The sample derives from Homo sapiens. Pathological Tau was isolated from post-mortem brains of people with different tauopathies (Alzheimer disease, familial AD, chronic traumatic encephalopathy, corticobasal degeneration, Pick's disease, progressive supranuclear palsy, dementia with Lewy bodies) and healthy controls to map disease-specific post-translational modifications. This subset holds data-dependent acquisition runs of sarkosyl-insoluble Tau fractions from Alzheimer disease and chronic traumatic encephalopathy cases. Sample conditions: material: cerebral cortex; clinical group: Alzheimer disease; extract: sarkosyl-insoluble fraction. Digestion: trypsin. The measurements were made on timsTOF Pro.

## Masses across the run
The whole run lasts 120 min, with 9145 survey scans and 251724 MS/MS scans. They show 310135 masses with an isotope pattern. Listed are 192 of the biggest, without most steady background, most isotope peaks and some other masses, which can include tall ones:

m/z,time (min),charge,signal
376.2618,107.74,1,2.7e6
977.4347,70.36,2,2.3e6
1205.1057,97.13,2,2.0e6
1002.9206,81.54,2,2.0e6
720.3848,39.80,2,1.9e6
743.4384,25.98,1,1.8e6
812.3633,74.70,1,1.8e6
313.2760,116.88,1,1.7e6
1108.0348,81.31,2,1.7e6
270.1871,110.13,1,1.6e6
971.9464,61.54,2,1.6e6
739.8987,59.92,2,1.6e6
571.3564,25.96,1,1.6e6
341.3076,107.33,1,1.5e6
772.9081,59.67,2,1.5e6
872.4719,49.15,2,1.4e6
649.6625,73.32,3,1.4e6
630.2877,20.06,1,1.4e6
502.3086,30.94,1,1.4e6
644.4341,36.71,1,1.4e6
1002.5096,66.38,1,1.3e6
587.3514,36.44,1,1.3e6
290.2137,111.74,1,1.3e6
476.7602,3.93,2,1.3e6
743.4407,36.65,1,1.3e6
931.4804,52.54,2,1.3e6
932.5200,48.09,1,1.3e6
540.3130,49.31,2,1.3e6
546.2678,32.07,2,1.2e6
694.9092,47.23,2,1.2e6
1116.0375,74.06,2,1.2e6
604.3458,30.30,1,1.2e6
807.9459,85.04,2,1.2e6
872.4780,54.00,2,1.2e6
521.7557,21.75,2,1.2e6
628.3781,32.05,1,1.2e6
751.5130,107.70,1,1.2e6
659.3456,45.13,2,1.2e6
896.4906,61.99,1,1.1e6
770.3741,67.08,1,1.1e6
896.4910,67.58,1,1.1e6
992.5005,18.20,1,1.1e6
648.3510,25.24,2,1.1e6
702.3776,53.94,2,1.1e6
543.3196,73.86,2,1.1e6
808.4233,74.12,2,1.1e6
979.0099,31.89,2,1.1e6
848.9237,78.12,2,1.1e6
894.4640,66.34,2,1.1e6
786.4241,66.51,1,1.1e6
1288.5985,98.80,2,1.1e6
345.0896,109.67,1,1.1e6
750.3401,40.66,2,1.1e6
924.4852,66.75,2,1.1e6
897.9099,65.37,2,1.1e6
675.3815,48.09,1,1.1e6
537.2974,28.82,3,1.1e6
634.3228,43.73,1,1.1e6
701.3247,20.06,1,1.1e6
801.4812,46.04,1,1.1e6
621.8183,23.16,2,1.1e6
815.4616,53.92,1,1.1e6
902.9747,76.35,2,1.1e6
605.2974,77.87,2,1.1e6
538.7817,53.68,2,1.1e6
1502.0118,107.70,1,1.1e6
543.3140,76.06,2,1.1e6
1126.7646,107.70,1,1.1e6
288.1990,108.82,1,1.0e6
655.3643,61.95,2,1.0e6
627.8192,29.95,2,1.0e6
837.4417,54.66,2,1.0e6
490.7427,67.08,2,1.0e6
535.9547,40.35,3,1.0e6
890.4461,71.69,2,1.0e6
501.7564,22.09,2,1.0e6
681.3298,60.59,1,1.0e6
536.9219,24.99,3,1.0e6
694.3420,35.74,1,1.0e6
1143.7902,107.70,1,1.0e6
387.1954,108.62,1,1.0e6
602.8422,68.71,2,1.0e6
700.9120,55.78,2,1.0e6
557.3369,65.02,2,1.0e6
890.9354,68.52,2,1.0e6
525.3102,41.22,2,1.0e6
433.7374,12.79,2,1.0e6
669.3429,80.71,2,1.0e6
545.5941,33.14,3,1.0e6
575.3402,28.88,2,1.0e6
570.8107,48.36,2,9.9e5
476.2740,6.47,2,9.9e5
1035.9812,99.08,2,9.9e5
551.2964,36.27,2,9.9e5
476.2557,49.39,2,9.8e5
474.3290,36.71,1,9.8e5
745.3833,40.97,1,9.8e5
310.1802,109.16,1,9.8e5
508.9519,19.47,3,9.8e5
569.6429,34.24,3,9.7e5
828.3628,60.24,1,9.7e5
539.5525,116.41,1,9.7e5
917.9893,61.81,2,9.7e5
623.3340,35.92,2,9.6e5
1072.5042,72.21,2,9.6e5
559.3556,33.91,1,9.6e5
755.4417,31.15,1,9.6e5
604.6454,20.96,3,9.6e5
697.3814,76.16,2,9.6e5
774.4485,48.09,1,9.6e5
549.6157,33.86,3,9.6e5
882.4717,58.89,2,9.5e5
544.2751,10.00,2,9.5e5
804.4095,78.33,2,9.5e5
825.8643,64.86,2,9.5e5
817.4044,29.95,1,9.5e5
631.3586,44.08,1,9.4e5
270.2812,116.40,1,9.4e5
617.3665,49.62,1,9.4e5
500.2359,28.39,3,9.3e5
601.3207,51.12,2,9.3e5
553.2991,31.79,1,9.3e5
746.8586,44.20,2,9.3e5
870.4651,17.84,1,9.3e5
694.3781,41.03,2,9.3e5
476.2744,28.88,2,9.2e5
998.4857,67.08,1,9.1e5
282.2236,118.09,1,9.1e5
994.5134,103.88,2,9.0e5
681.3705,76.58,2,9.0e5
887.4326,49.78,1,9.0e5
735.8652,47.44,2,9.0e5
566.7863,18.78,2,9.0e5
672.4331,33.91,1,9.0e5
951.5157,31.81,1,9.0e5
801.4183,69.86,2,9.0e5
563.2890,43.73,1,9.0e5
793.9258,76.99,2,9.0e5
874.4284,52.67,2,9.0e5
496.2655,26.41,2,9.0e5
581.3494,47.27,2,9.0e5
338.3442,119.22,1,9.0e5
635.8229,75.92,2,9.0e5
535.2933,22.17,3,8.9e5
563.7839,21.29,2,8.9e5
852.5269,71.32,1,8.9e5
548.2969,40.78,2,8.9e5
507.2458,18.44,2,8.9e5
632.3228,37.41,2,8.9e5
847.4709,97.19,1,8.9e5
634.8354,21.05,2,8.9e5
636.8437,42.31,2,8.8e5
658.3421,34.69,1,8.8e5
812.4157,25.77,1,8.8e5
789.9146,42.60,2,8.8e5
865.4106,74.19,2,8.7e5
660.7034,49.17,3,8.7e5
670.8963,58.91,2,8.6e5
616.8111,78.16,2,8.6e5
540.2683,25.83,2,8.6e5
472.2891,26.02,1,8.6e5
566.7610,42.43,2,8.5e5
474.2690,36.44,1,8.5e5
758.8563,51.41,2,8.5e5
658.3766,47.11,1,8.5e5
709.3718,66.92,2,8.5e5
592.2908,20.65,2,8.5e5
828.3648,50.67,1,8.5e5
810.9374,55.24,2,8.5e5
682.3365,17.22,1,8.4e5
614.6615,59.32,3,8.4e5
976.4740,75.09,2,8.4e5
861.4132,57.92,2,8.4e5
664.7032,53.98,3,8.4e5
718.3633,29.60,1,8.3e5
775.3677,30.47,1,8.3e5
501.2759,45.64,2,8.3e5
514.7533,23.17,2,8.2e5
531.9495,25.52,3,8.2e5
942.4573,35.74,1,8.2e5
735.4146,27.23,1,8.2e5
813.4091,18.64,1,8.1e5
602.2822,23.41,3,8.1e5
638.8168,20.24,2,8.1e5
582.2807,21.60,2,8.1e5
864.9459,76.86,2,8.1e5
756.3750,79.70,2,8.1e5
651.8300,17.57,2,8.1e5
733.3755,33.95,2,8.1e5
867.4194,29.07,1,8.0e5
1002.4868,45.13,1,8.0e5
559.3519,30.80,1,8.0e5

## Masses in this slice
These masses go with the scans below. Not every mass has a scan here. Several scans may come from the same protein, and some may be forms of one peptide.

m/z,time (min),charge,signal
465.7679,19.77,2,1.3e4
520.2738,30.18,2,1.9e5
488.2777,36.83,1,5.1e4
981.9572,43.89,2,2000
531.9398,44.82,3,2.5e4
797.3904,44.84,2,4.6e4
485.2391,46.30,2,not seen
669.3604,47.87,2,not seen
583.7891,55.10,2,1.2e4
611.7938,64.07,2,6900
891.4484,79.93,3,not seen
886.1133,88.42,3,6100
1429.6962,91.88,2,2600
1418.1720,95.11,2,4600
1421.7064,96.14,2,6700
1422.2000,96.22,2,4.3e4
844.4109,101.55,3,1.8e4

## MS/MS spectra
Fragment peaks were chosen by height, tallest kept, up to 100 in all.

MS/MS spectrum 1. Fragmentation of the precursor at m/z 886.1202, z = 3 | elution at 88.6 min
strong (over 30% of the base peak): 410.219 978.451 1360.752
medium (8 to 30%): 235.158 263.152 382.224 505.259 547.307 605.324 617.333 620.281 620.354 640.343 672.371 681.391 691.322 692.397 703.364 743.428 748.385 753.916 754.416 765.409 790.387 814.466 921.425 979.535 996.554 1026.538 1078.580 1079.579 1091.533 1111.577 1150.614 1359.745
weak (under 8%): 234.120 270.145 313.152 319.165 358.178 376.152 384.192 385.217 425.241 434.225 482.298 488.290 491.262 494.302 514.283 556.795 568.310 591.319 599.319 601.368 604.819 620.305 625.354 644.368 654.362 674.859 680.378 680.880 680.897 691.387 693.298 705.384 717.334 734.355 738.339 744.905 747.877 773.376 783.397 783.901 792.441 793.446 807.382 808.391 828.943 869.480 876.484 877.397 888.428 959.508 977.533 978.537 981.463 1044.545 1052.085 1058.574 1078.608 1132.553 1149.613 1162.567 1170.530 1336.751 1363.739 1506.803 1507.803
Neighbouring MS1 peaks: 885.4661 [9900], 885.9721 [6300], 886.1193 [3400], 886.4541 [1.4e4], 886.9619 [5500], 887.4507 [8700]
Ranking:
1. LPAAATFPVQDPASGAALGMVADC[+71.0371]GVR - fairly confident, 90%
Peak identities: 313.15 (int PASG), 505.26 (y4), 620.28 (y5), 654.36 (b7-H2O), 672.37 (b7), 691.32 (y6), 773.38 (y16 2+), 790.39 (y7), 921.43 (y8), 978.45 (y9), 978.54 (b10-H2O), 979.54 (b10-NH3), 996.55 (b10), 1091.53 (y10), 1111.58 (b11), 1162.57 (y11)

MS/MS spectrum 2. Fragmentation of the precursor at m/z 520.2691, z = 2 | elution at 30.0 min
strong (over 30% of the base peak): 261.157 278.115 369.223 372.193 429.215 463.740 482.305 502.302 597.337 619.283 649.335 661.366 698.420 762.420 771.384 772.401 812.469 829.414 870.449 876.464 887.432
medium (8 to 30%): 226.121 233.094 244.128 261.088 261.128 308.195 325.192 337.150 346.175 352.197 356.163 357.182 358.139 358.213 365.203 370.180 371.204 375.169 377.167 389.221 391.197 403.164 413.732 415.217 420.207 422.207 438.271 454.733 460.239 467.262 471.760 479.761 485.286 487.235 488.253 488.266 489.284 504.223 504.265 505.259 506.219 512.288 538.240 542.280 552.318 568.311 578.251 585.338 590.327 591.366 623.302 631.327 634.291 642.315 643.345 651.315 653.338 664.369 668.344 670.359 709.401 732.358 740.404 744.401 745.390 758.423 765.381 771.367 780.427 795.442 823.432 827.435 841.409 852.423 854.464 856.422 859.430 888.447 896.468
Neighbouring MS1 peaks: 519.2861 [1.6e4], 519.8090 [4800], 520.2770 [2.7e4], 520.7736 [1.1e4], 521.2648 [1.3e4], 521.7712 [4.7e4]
Ranking:
1. YNLM[+15.9949]IQNK - confident, 99%
Peak identities: 244.13 (y2-NH3), 261.09 (b2-NH3), 261.16 (y2), 278.12 (b2), 371.20 (y3-H2O), 372.19 (y3-NH3), 375.17 (int NLM[+15.9949]), 389.22 (y3), 391.20 (b3), 488.25 (int NLM[+15.9949]I), 488.27 (p-CH4SO 2+), 502.30 (y4), 538.24 (b4), 585.34 (y5-CH4SO), 634.29 (b5-NH3), 649.34 (y5), 651.32 (b5), 698.42 (y6-CH4SO), 745.39 (y6-NH3), 762.42 (y6), 812.47 (y7-CH4SO), 859.43 (y7-NH3), 876.46 (y7)

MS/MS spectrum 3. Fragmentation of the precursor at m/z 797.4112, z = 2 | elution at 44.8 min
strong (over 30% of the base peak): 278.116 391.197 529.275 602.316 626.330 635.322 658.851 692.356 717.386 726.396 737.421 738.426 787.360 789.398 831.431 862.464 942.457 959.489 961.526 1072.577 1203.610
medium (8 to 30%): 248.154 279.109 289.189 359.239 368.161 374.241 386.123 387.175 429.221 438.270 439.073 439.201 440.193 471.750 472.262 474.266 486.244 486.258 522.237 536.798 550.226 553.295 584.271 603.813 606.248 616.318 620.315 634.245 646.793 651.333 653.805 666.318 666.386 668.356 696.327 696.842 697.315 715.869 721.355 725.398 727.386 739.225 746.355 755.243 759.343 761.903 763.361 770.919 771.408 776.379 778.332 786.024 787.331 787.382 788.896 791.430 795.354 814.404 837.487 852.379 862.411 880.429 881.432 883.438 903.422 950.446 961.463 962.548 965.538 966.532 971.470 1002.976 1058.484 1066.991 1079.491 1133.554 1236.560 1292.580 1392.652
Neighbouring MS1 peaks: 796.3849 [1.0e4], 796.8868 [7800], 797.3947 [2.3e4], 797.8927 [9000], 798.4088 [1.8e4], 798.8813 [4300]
Compared with scan 2, the neutral mass is about 554.28 Da heavier. Shared peaks include that scan's b2 and b3. Moved by the same mass: that scan's y5 to 1203.61 (y10 here).
Ranking:
1. YNLMIQNKDDLAR - confident, 99%
Peak identities: 278.12 (b2), 359.24 (y3), 391.20 (b3), 474.27 (y4), 522.24 (b4), 536.80 (y9 2+), 602.32 (y10 2+), 635.32 (b5), 658.85 (y11 2+), 666.32 (b11-NH3 2+), 715.87 (y12 2+), 717.39 (y6), 746.36 (b6-NH3), 788.90 (p-NH3 2+), 814.40 (y7-NH3), 831.43 (y7), 942.46 (y8-NH3), 959.49 (y8), 1072.58 (y9), 1203.61 (y10)

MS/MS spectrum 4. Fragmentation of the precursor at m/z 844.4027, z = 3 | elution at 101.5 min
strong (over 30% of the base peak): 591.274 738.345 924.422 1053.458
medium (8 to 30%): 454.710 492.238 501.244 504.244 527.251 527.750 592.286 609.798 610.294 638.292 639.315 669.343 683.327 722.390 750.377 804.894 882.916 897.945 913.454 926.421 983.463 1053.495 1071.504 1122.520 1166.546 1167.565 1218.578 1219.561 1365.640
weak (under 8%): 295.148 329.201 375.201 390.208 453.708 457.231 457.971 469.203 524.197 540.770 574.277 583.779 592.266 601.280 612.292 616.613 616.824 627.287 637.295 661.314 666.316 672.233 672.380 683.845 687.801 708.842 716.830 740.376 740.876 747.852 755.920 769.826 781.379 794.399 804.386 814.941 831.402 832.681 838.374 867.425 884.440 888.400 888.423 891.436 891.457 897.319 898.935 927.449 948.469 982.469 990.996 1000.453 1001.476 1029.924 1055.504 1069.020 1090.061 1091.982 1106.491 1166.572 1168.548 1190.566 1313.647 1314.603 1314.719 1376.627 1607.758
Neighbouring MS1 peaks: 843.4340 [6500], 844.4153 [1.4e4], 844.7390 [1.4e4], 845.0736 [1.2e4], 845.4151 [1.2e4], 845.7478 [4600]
Ranking:
1. EAHGEILYSAFFLEWFSEEAR - confident, 99%
Peak identities: 375.20 (y3), 453.71 (y7-H2O 2+), 457.23 (b8 2+), 504.24 (y4), 527.25 (b10-H2O 2+), 583.78 (y9 2+), 591.27 (y5), 609.80 (b11 2+), 637.30 (b6), 683.33 (b12 2+), 738.35 (y6), 750.38 (b7), 804.39 (b14 2+), 882.92 (y14-NH3 2+), 888.42 (b15-H2O 2+), 913.45 (b8), 924.42 (y7), 982.47 (b9-H2O), 1053.46 (y8), 1053.50 (b10-H2O), 1069.02 (y17 2+), 1071.50 (b10), 1166.55 (y9), 1218.58 (b11), 1365.64 (b12), 1607.76 (b14)

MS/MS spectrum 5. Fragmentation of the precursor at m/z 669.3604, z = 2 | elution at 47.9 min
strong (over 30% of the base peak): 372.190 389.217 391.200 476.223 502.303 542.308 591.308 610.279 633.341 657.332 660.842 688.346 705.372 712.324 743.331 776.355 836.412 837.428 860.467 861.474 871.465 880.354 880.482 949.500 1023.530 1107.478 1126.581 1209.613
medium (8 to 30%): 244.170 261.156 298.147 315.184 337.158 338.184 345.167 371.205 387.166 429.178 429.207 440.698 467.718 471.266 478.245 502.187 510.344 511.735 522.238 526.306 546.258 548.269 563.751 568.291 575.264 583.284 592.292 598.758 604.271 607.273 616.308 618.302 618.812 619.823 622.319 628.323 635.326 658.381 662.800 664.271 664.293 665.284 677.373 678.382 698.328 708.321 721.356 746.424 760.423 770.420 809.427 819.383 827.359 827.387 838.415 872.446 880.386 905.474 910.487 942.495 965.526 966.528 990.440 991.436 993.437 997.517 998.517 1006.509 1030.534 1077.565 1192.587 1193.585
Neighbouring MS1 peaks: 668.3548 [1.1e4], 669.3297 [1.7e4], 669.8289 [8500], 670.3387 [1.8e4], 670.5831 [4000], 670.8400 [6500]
Compared with scan 2, this peptide measures about 298.18 Da heavier. Shared peaks include that scan's y2, y3 and y4. Shifted by that mass: scan 2's b4 to 836.41 (b6 here), b5 to 949.50 (b7 here).
Ranking:
1. KWYNLMIQNK - confident, 99%
Peak identities: 261.16 (y2), 315.18 (b2), 371.21 (y3-H2O), 372.19 (y3-NH3), 389.22 (y3), 391.20 (int YNL), 478.25 (b3), 502.30 (y4), 522.24 (int YNLM), 575.26 (b4-NH3), 592.29 (b4), 616.31 (y5-NH3), 633.34 (y5), 660.84 (p-NH3 2+), 688.35 (b5-NH3), 705.37 (b5), 746.42 (y6), 819.38 (b6-NH3), 836.41 (b6), 860.47 (y7), 949.50 (b7), 1006.51 (y8-NH3), 1023.53 (y8), 1077.57 (b8), 1192.59 (y9-NH3), 1193.59 (y9-NH3 isotope), 1209.61 (y9)
Likely co-fragmented peptide: RDDDGALHAAC[+71.0371]QVQPSATLDAAQPR [z=4] - 387.17 (b3), 471.27 (y4), 502.19 (b4), 542.31 (y5), 657.33 (y6), 743.33 (b7), 770.42 (y7), 871.47 (y8)

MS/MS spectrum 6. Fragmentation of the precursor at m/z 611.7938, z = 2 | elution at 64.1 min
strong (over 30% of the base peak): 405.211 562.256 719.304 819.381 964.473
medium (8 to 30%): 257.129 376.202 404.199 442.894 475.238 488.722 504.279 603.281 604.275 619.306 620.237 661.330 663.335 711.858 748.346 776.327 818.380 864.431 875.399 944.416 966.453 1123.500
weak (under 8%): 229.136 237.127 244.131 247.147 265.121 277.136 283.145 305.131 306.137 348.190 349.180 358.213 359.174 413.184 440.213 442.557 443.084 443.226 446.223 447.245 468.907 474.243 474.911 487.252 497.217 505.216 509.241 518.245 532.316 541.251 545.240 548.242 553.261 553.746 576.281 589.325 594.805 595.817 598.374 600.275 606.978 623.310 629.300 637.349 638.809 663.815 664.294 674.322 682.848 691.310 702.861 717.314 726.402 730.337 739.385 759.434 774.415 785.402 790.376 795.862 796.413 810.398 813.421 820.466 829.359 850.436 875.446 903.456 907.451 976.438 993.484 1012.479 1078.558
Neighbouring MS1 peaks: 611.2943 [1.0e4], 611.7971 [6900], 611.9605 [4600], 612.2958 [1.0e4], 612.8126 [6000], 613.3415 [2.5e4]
Ranking: unknown

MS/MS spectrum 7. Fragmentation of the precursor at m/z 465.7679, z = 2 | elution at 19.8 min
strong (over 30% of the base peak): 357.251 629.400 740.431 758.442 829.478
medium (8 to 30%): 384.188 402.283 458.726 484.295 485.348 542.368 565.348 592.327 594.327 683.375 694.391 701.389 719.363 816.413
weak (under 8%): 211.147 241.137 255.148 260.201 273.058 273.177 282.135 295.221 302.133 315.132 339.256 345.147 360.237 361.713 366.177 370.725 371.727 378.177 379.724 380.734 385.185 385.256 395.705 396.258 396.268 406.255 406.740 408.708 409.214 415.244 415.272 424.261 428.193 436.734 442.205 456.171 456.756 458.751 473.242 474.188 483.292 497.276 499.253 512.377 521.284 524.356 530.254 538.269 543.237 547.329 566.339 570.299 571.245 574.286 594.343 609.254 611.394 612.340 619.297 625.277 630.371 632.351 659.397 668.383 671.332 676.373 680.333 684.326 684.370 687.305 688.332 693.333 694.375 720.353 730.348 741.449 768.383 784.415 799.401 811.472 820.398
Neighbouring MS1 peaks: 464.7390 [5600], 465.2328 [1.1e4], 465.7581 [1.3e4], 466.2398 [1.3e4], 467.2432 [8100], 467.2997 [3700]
Ranking:
1. TAESGKPLK - confident, 99%
Peak identities: 260.20 (y2), 302.13 (b3), 357.25 (y3), 370.73 (y7-H2O 2+), 379.72 (y7 2+), 396.26 (int GKPL), 415.24 (y8 2+), 456.76 (p-H2O 2+), 485.35 (y4), 542.37 (y5), 574.29 (b6), 611.39 (y6-H2O), 629.40 (y6), 671.33 (b7), 740.43 (y7-H2O), 758.44 (y7), 784.42 (b8), 811.47 (y8-H2O), 829.48 (y8)

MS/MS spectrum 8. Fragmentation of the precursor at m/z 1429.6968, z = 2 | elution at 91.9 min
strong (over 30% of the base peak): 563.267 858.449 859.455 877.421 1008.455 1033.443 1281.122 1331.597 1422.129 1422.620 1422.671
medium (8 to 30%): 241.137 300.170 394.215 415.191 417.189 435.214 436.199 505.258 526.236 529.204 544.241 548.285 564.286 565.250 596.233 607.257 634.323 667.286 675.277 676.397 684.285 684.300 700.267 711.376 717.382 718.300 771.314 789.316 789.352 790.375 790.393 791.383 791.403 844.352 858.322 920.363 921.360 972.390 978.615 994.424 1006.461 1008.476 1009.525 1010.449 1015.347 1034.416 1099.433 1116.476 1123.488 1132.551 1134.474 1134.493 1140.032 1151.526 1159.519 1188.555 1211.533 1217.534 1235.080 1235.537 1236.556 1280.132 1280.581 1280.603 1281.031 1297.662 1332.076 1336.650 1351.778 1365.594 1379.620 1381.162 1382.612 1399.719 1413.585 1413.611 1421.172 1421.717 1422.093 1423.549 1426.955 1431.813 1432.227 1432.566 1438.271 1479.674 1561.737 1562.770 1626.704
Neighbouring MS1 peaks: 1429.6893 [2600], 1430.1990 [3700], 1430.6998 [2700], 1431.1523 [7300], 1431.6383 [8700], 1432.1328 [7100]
Ranking:
1. WLPAAATFPVQDPASGAALGM[+15.9949]VADC[+71.0371]GVR - fairly confident, 90%
Peak identities: 300.17 (b2), 505.26 (y4), 711.38 (b7), 790.39 (y7), 858.45 (b8), 1280.13 (y26 2+), 1297.66 (b12), 1336.65 (y27 2+), 1421.17 (p-NH3 2+), 1561.74 (y16)

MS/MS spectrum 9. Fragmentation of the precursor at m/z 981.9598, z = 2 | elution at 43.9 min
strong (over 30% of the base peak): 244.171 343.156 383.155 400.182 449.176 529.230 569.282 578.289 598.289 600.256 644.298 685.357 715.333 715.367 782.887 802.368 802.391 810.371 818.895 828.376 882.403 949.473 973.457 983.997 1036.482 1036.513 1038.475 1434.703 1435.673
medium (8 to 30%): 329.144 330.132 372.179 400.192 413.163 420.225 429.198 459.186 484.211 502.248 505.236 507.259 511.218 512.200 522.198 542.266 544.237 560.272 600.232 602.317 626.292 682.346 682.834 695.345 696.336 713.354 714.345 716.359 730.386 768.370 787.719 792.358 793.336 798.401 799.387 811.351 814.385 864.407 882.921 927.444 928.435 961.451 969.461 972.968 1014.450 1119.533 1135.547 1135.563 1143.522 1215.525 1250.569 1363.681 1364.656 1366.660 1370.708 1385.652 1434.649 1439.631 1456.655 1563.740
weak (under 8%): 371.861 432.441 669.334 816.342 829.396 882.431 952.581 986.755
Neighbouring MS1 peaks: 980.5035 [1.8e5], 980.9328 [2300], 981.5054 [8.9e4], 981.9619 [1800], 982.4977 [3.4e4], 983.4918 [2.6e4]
Ranking:
1. AQEAEALDVSFSHASSSAR - confident, 99%
Peak identities: 329.14 (b3), 330.13 (int EAE), 383.16 (b4-NH3), 400.18 (b4), 420.23 (y4), 429.20 (int EALD), 507.26 (y5), 511.22 (b5-H2O), 512.20 (b5-NH3), 529.23 (b5), 560.27 (y6-H2O), 578.29 (y6), 600.26 (b6), 682.35 (y13 2+), 685.36 (a7), 695.35 (b7-H2O), 713.35 (b7), 802.39 (y8), 810.37 (b8-H2O), 811.35 (b8-NH3), 828.38 (b8), 882.40 (y17 2+), 927.44 (b9), 972.97 (p-H2O 2+), 973.46 (p-NH3 2+), 1036.48 (y10), 1135.55 (y11), 1143.52 (b11-H2O), 1250.57 (y12), 1363.68 (y13), 1385.65 (b13), 1434.70 (y14), 1439.63 (b14-NH3), 1456.66 (b14), 1563.74 (y15)

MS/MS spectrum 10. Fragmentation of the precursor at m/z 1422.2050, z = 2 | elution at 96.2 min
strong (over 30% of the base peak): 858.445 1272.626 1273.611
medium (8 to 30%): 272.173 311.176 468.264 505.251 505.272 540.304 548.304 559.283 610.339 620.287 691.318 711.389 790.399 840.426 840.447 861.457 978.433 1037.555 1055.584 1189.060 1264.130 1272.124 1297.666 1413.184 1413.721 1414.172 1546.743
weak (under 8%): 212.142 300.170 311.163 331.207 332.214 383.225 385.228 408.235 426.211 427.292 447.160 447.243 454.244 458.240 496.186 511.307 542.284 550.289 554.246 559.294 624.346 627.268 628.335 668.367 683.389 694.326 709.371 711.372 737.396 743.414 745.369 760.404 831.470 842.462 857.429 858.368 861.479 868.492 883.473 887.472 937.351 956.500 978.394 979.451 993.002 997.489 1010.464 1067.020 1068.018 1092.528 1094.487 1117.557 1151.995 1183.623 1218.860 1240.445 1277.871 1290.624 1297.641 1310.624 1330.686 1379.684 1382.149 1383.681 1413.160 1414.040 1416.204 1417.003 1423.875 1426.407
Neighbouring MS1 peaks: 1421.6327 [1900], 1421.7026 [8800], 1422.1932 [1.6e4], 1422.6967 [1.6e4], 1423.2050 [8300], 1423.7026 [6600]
Ranking: unknown

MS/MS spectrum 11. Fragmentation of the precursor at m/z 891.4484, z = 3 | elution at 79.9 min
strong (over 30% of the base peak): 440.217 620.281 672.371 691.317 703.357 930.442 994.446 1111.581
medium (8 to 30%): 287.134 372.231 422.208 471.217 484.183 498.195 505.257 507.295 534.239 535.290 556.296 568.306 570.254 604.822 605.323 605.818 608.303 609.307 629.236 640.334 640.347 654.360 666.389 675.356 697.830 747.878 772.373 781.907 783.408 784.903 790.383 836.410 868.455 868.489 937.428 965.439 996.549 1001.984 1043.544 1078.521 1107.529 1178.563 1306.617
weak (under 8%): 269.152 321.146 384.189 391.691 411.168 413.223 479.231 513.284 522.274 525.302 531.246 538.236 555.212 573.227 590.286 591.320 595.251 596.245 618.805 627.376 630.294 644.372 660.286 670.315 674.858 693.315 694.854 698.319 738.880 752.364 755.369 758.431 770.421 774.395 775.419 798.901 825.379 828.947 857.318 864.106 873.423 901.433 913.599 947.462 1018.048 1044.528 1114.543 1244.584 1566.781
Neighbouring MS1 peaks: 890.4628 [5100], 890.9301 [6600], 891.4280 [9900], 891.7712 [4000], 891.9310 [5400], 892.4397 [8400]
Compared with scan 1, the neutral mass is about 15.98 Da heavier. Shared peaks include that scan's b7, b10, b11, y4, y5, y6 and y7. Moved by the same mass: that scan's y8 to 937.43, y9 to 994.45, y10 to 1107.53, y11 to 1178.56.
Ranking:
1. LPAAATFPVQDPASGAALGM[+15.9949]VADC[+71.0371]GVR - confident, 98%
Peak identities: 287.13 (int ASGA), 384.19 (int PASGA), 505.26 (y4), 507.30 (b6-H2O), 525.30 (b6), 608.30 (int PVQDPA), 620.28 (y5), 644.37 (a7), 654.36 (b7-H2O), 672.37 (b7), 691.32 (y6), 772.37 (y7-H2O), 790.38 (y7), 868.49 (b9), 873.42 (y8-CH4SO), 930.44 (y9-CH4SO), 937.43 (y8), 994.45 (y9), 996.55 (b10), 1107.53 (y10), 1111.58 (b11), 1178.56 (y11), 1306.62 (y13)

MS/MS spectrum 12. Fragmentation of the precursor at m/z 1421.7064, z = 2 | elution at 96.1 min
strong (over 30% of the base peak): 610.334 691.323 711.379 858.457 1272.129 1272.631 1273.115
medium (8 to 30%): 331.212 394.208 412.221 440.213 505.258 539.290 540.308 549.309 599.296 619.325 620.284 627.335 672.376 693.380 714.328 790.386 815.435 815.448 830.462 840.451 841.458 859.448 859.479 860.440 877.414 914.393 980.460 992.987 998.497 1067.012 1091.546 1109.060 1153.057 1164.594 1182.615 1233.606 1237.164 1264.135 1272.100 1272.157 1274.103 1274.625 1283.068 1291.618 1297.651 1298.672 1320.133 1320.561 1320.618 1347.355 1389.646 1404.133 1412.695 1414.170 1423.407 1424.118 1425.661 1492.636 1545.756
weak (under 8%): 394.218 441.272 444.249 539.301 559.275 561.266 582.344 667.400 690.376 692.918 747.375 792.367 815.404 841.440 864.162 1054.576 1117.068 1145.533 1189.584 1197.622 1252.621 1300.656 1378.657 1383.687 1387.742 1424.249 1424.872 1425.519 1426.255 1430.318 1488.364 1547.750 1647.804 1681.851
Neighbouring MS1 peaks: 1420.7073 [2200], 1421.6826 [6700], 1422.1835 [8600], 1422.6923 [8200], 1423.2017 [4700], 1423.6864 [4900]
Compared with scan 8, this peptide measures about 15.98 Da lighter. Recurring here: scan 8's b7, b8, b12, y4 and y7. Moved by the same mass, divided by the ion's charge: that scan's y16 to 1545.76, y26 2+ to 1272.13.
Ranking:
1. WLPAAATFPVQDPASGAALGMVADC[+71.0371]GVR - confident, 98%
Peak identities: 331.21 (y3), 412.22 (int PAAAT), 440.21 (int PVQD), 505.26 (y4), 539.30 (b5), 582.34 (a6), 610.33 (b6), 620.28 (y5), 691.32 (y6), 693.38 (b7-H2O), 711.38 (b7), 790.39 (y7), 830.46 (a8), 840.45 (b8-H2O), 858.46 (b8), 992.99 (y20 2+), 1054.58 (b10), 1091.55 (y10), 1145.53 (y11-NH3), 1182.62 (b11), 1233.61 (y12), 1272.13 (y26 2+), 1272.63 (y13-H2O), 1297.65 (b12), 1320.13 (y27-NH3 2+), 1412.70 (p-H2O 2+), 1545.76 (y16)

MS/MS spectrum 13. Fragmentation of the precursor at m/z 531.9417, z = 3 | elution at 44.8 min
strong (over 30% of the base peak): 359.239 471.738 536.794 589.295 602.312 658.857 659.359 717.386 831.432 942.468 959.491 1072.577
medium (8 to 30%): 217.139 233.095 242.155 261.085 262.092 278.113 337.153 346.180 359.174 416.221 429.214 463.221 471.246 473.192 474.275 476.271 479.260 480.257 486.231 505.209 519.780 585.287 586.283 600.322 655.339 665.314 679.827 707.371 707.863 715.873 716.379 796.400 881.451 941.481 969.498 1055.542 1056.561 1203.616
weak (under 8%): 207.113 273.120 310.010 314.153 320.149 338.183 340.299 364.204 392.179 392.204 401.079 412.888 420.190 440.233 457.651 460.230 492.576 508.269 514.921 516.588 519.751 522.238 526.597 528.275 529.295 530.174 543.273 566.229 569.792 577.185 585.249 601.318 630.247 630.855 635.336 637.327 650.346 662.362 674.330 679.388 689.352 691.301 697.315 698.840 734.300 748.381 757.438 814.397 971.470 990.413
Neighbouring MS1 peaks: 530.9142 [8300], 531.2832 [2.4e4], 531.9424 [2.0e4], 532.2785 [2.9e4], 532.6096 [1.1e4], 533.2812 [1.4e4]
The same neutral mass as scan 3, at another charge and at about the same time. The peaks in common include that scan's y7, y8, y9, y9 2+, y10, y10 2+, y11 2+ and y12 2+.
Ranking:
1. YNLMIQNKDDLAR - confident, 99%
Peak identities: 261.09 (b2-NH3), 278.11 (b2), 359.17 (int NLM), 359.24 (y3), 416.22 (y7 2+), 471.25 (y8-H2O 2+), 471.74 (y8-NH3 2+), 474.28 (y4), 480.26 (y8 2+), 486.23 (int QNKD), 505.21 (b4-NH3), 522.24 (b4), 528.28 (y9-NH3 2+), 536.79 (y9 2+), 589.30 (y5), 602.31 (y10 2+), 650.35 (y11-NH3 2+), 658.86 (y11 2+), 659.36 (y11 2+ isotope), 707.37 (y12-NH3 2+), 715.87 (y12 2+), 716.38 (y12 2+ isotope), 717.39 (y6), 814.40 (y7-NH3), 831.43 (y7), 941.48 (y8-H2O), 942.47 (y8-NH3), 959.49 (y8), 1055.54 (y9-NH3), 1072.58 (y9), 1203.62 (y10)

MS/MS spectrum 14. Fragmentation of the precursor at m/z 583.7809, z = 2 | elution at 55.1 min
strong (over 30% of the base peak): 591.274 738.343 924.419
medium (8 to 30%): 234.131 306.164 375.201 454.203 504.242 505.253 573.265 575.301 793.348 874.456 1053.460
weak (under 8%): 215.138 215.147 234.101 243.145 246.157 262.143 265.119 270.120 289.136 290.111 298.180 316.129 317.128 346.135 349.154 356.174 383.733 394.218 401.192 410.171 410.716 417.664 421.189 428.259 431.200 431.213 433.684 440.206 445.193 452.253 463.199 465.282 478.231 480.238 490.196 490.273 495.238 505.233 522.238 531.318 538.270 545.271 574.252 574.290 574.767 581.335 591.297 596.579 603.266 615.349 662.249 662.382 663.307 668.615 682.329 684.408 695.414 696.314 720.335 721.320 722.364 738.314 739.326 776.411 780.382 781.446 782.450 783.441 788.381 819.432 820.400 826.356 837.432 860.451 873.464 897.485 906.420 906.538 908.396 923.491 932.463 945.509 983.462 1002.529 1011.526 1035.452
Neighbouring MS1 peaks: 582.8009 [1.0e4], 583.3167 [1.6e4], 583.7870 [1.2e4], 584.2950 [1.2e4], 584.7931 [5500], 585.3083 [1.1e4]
Compared with scan 4, this peptide measures about 1364.64 Da lighter. Shared peaks include that scan's y3, y4, y5, y6, y7 and y8.
Ranking:
1. LEWFSEEAR - confident, 99%
Peak identities: 215.14 (a2), 246.16 (y2), 316.13 (int EW), 375.20 (y3), 421.19 (int WFS), 454.20 (y7-NH3 2+), 463.20 (int EWF), 504.24 (y4), 573.27 (y5-H2O), 574.25 (y5-NH3), 574.77 (p-H2O 2+), 591.27 (y5), 663.31 (b5), 720.34 (y6-H2O), 721.32 (y6-NH3), 738.34 (y6), 906.42 (y7-H2O), 924.42 (y7), 1035.45 (y8-H2O), 1053.46 (y8)

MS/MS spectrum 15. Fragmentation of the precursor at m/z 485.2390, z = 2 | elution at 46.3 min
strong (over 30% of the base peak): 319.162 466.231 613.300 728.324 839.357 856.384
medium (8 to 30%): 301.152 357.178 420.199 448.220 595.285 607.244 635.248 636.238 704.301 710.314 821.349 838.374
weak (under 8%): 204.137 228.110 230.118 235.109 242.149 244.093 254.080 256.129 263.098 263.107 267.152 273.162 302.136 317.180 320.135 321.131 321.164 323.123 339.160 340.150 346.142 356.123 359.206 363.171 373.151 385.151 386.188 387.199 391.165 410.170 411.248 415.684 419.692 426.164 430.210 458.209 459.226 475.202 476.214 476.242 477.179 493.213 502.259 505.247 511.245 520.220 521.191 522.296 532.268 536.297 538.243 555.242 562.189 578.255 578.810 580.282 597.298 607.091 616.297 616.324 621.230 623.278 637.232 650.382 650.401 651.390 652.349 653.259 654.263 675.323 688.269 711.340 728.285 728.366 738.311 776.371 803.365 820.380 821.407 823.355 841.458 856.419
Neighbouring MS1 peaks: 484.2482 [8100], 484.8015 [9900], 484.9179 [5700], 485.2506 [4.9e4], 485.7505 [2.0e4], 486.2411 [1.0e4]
Ranking: no reliable match

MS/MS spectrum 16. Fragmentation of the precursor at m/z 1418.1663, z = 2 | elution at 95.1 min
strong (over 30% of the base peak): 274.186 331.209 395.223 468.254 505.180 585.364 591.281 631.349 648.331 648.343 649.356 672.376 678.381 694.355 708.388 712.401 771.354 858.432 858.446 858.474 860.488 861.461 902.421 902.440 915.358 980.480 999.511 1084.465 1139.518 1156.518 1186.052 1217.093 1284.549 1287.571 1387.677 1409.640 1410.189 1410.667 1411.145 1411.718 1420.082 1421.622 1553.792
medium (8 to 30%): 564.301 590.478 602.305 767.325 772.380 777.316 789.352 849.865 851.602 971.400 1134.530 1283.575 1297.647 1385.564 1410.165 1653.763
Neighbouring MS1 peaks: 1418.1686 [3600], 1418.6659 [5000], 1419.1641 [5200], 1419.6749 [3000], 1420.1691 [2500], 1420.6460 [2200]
Ranking:
1. WLPAAATFPVQDPASGAALGM[+15.9949]VADC[+47.9847]GVR - doubtful, 35%
Peak identities: 274.19 (y2), 331.21 (y3), 468.25 (b4), 767.33 (y7), 858.45 (b8), 971.40 (y9), 1084.47 (y10), 1283.58 (y13), 1297.65 (b12), 1409.64 (p-NH3 2+)

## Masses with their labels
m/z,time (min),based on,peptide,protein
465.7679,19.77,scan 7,TAESGKPLK,ALDH5A1
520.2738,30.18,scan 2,YNLM[+15.9949]IQNK,ALDH5A1
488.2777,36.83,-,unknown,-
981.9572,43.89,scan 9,AQEAEALDVSFSHASSSAR,PCLO
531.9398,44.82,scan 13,YNLMIQNKDDLAR,ALDH5A1
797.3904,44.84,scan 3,YNLMIQNKDDLAR,ALDH5A1
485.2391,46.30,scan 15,unknown,-
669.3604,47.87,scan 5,KWYNLMIQNK,ALDH5A1
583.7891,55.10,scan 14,LEWFSEEAR,ALDH5A1
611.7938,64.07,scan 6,unknown,-
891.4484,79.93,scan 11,LPAAATFPVQDPASGAALGM[+15.9949]VADC[+71.0371]GVR,ALDH5A1
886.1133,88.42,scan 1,LPAAATFPVQDPASGAALGMVADC[+71.0371]GVR,ALDH5A1
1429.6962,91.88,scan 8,WLPAAATFPVQDPASGAALGM[+15.9949]VADC[+71.0371]GVR,ALDH5A1
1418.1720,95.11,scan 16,WLPAAATFPVQDPASGAALGM[+15.9949]VADC[+47.9847]GVR (only a guess),"ALDH5A1, if the peptide is right"
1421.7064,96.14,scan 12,WLPAAATFPVQDPASGAALGMVADC[+71.0371]GVR,ALDH5A1
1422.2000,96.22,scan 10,unknown,-
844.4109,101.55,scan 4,EAHGEILYSAFFLEWFSEEAR,ALDH5A1

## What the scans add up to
- Scans 1, 2, 3, 4, 5, 7, 8, 11, 12, 13 and 14: 8 peptides of Succinate-semialdehyde dehydrogenase, mitochondrial (ALDH5A1, P51649). These scans cover residues 69-96, 126-140 and 143-172 of its 535 residues. Scan 16 may belong here too.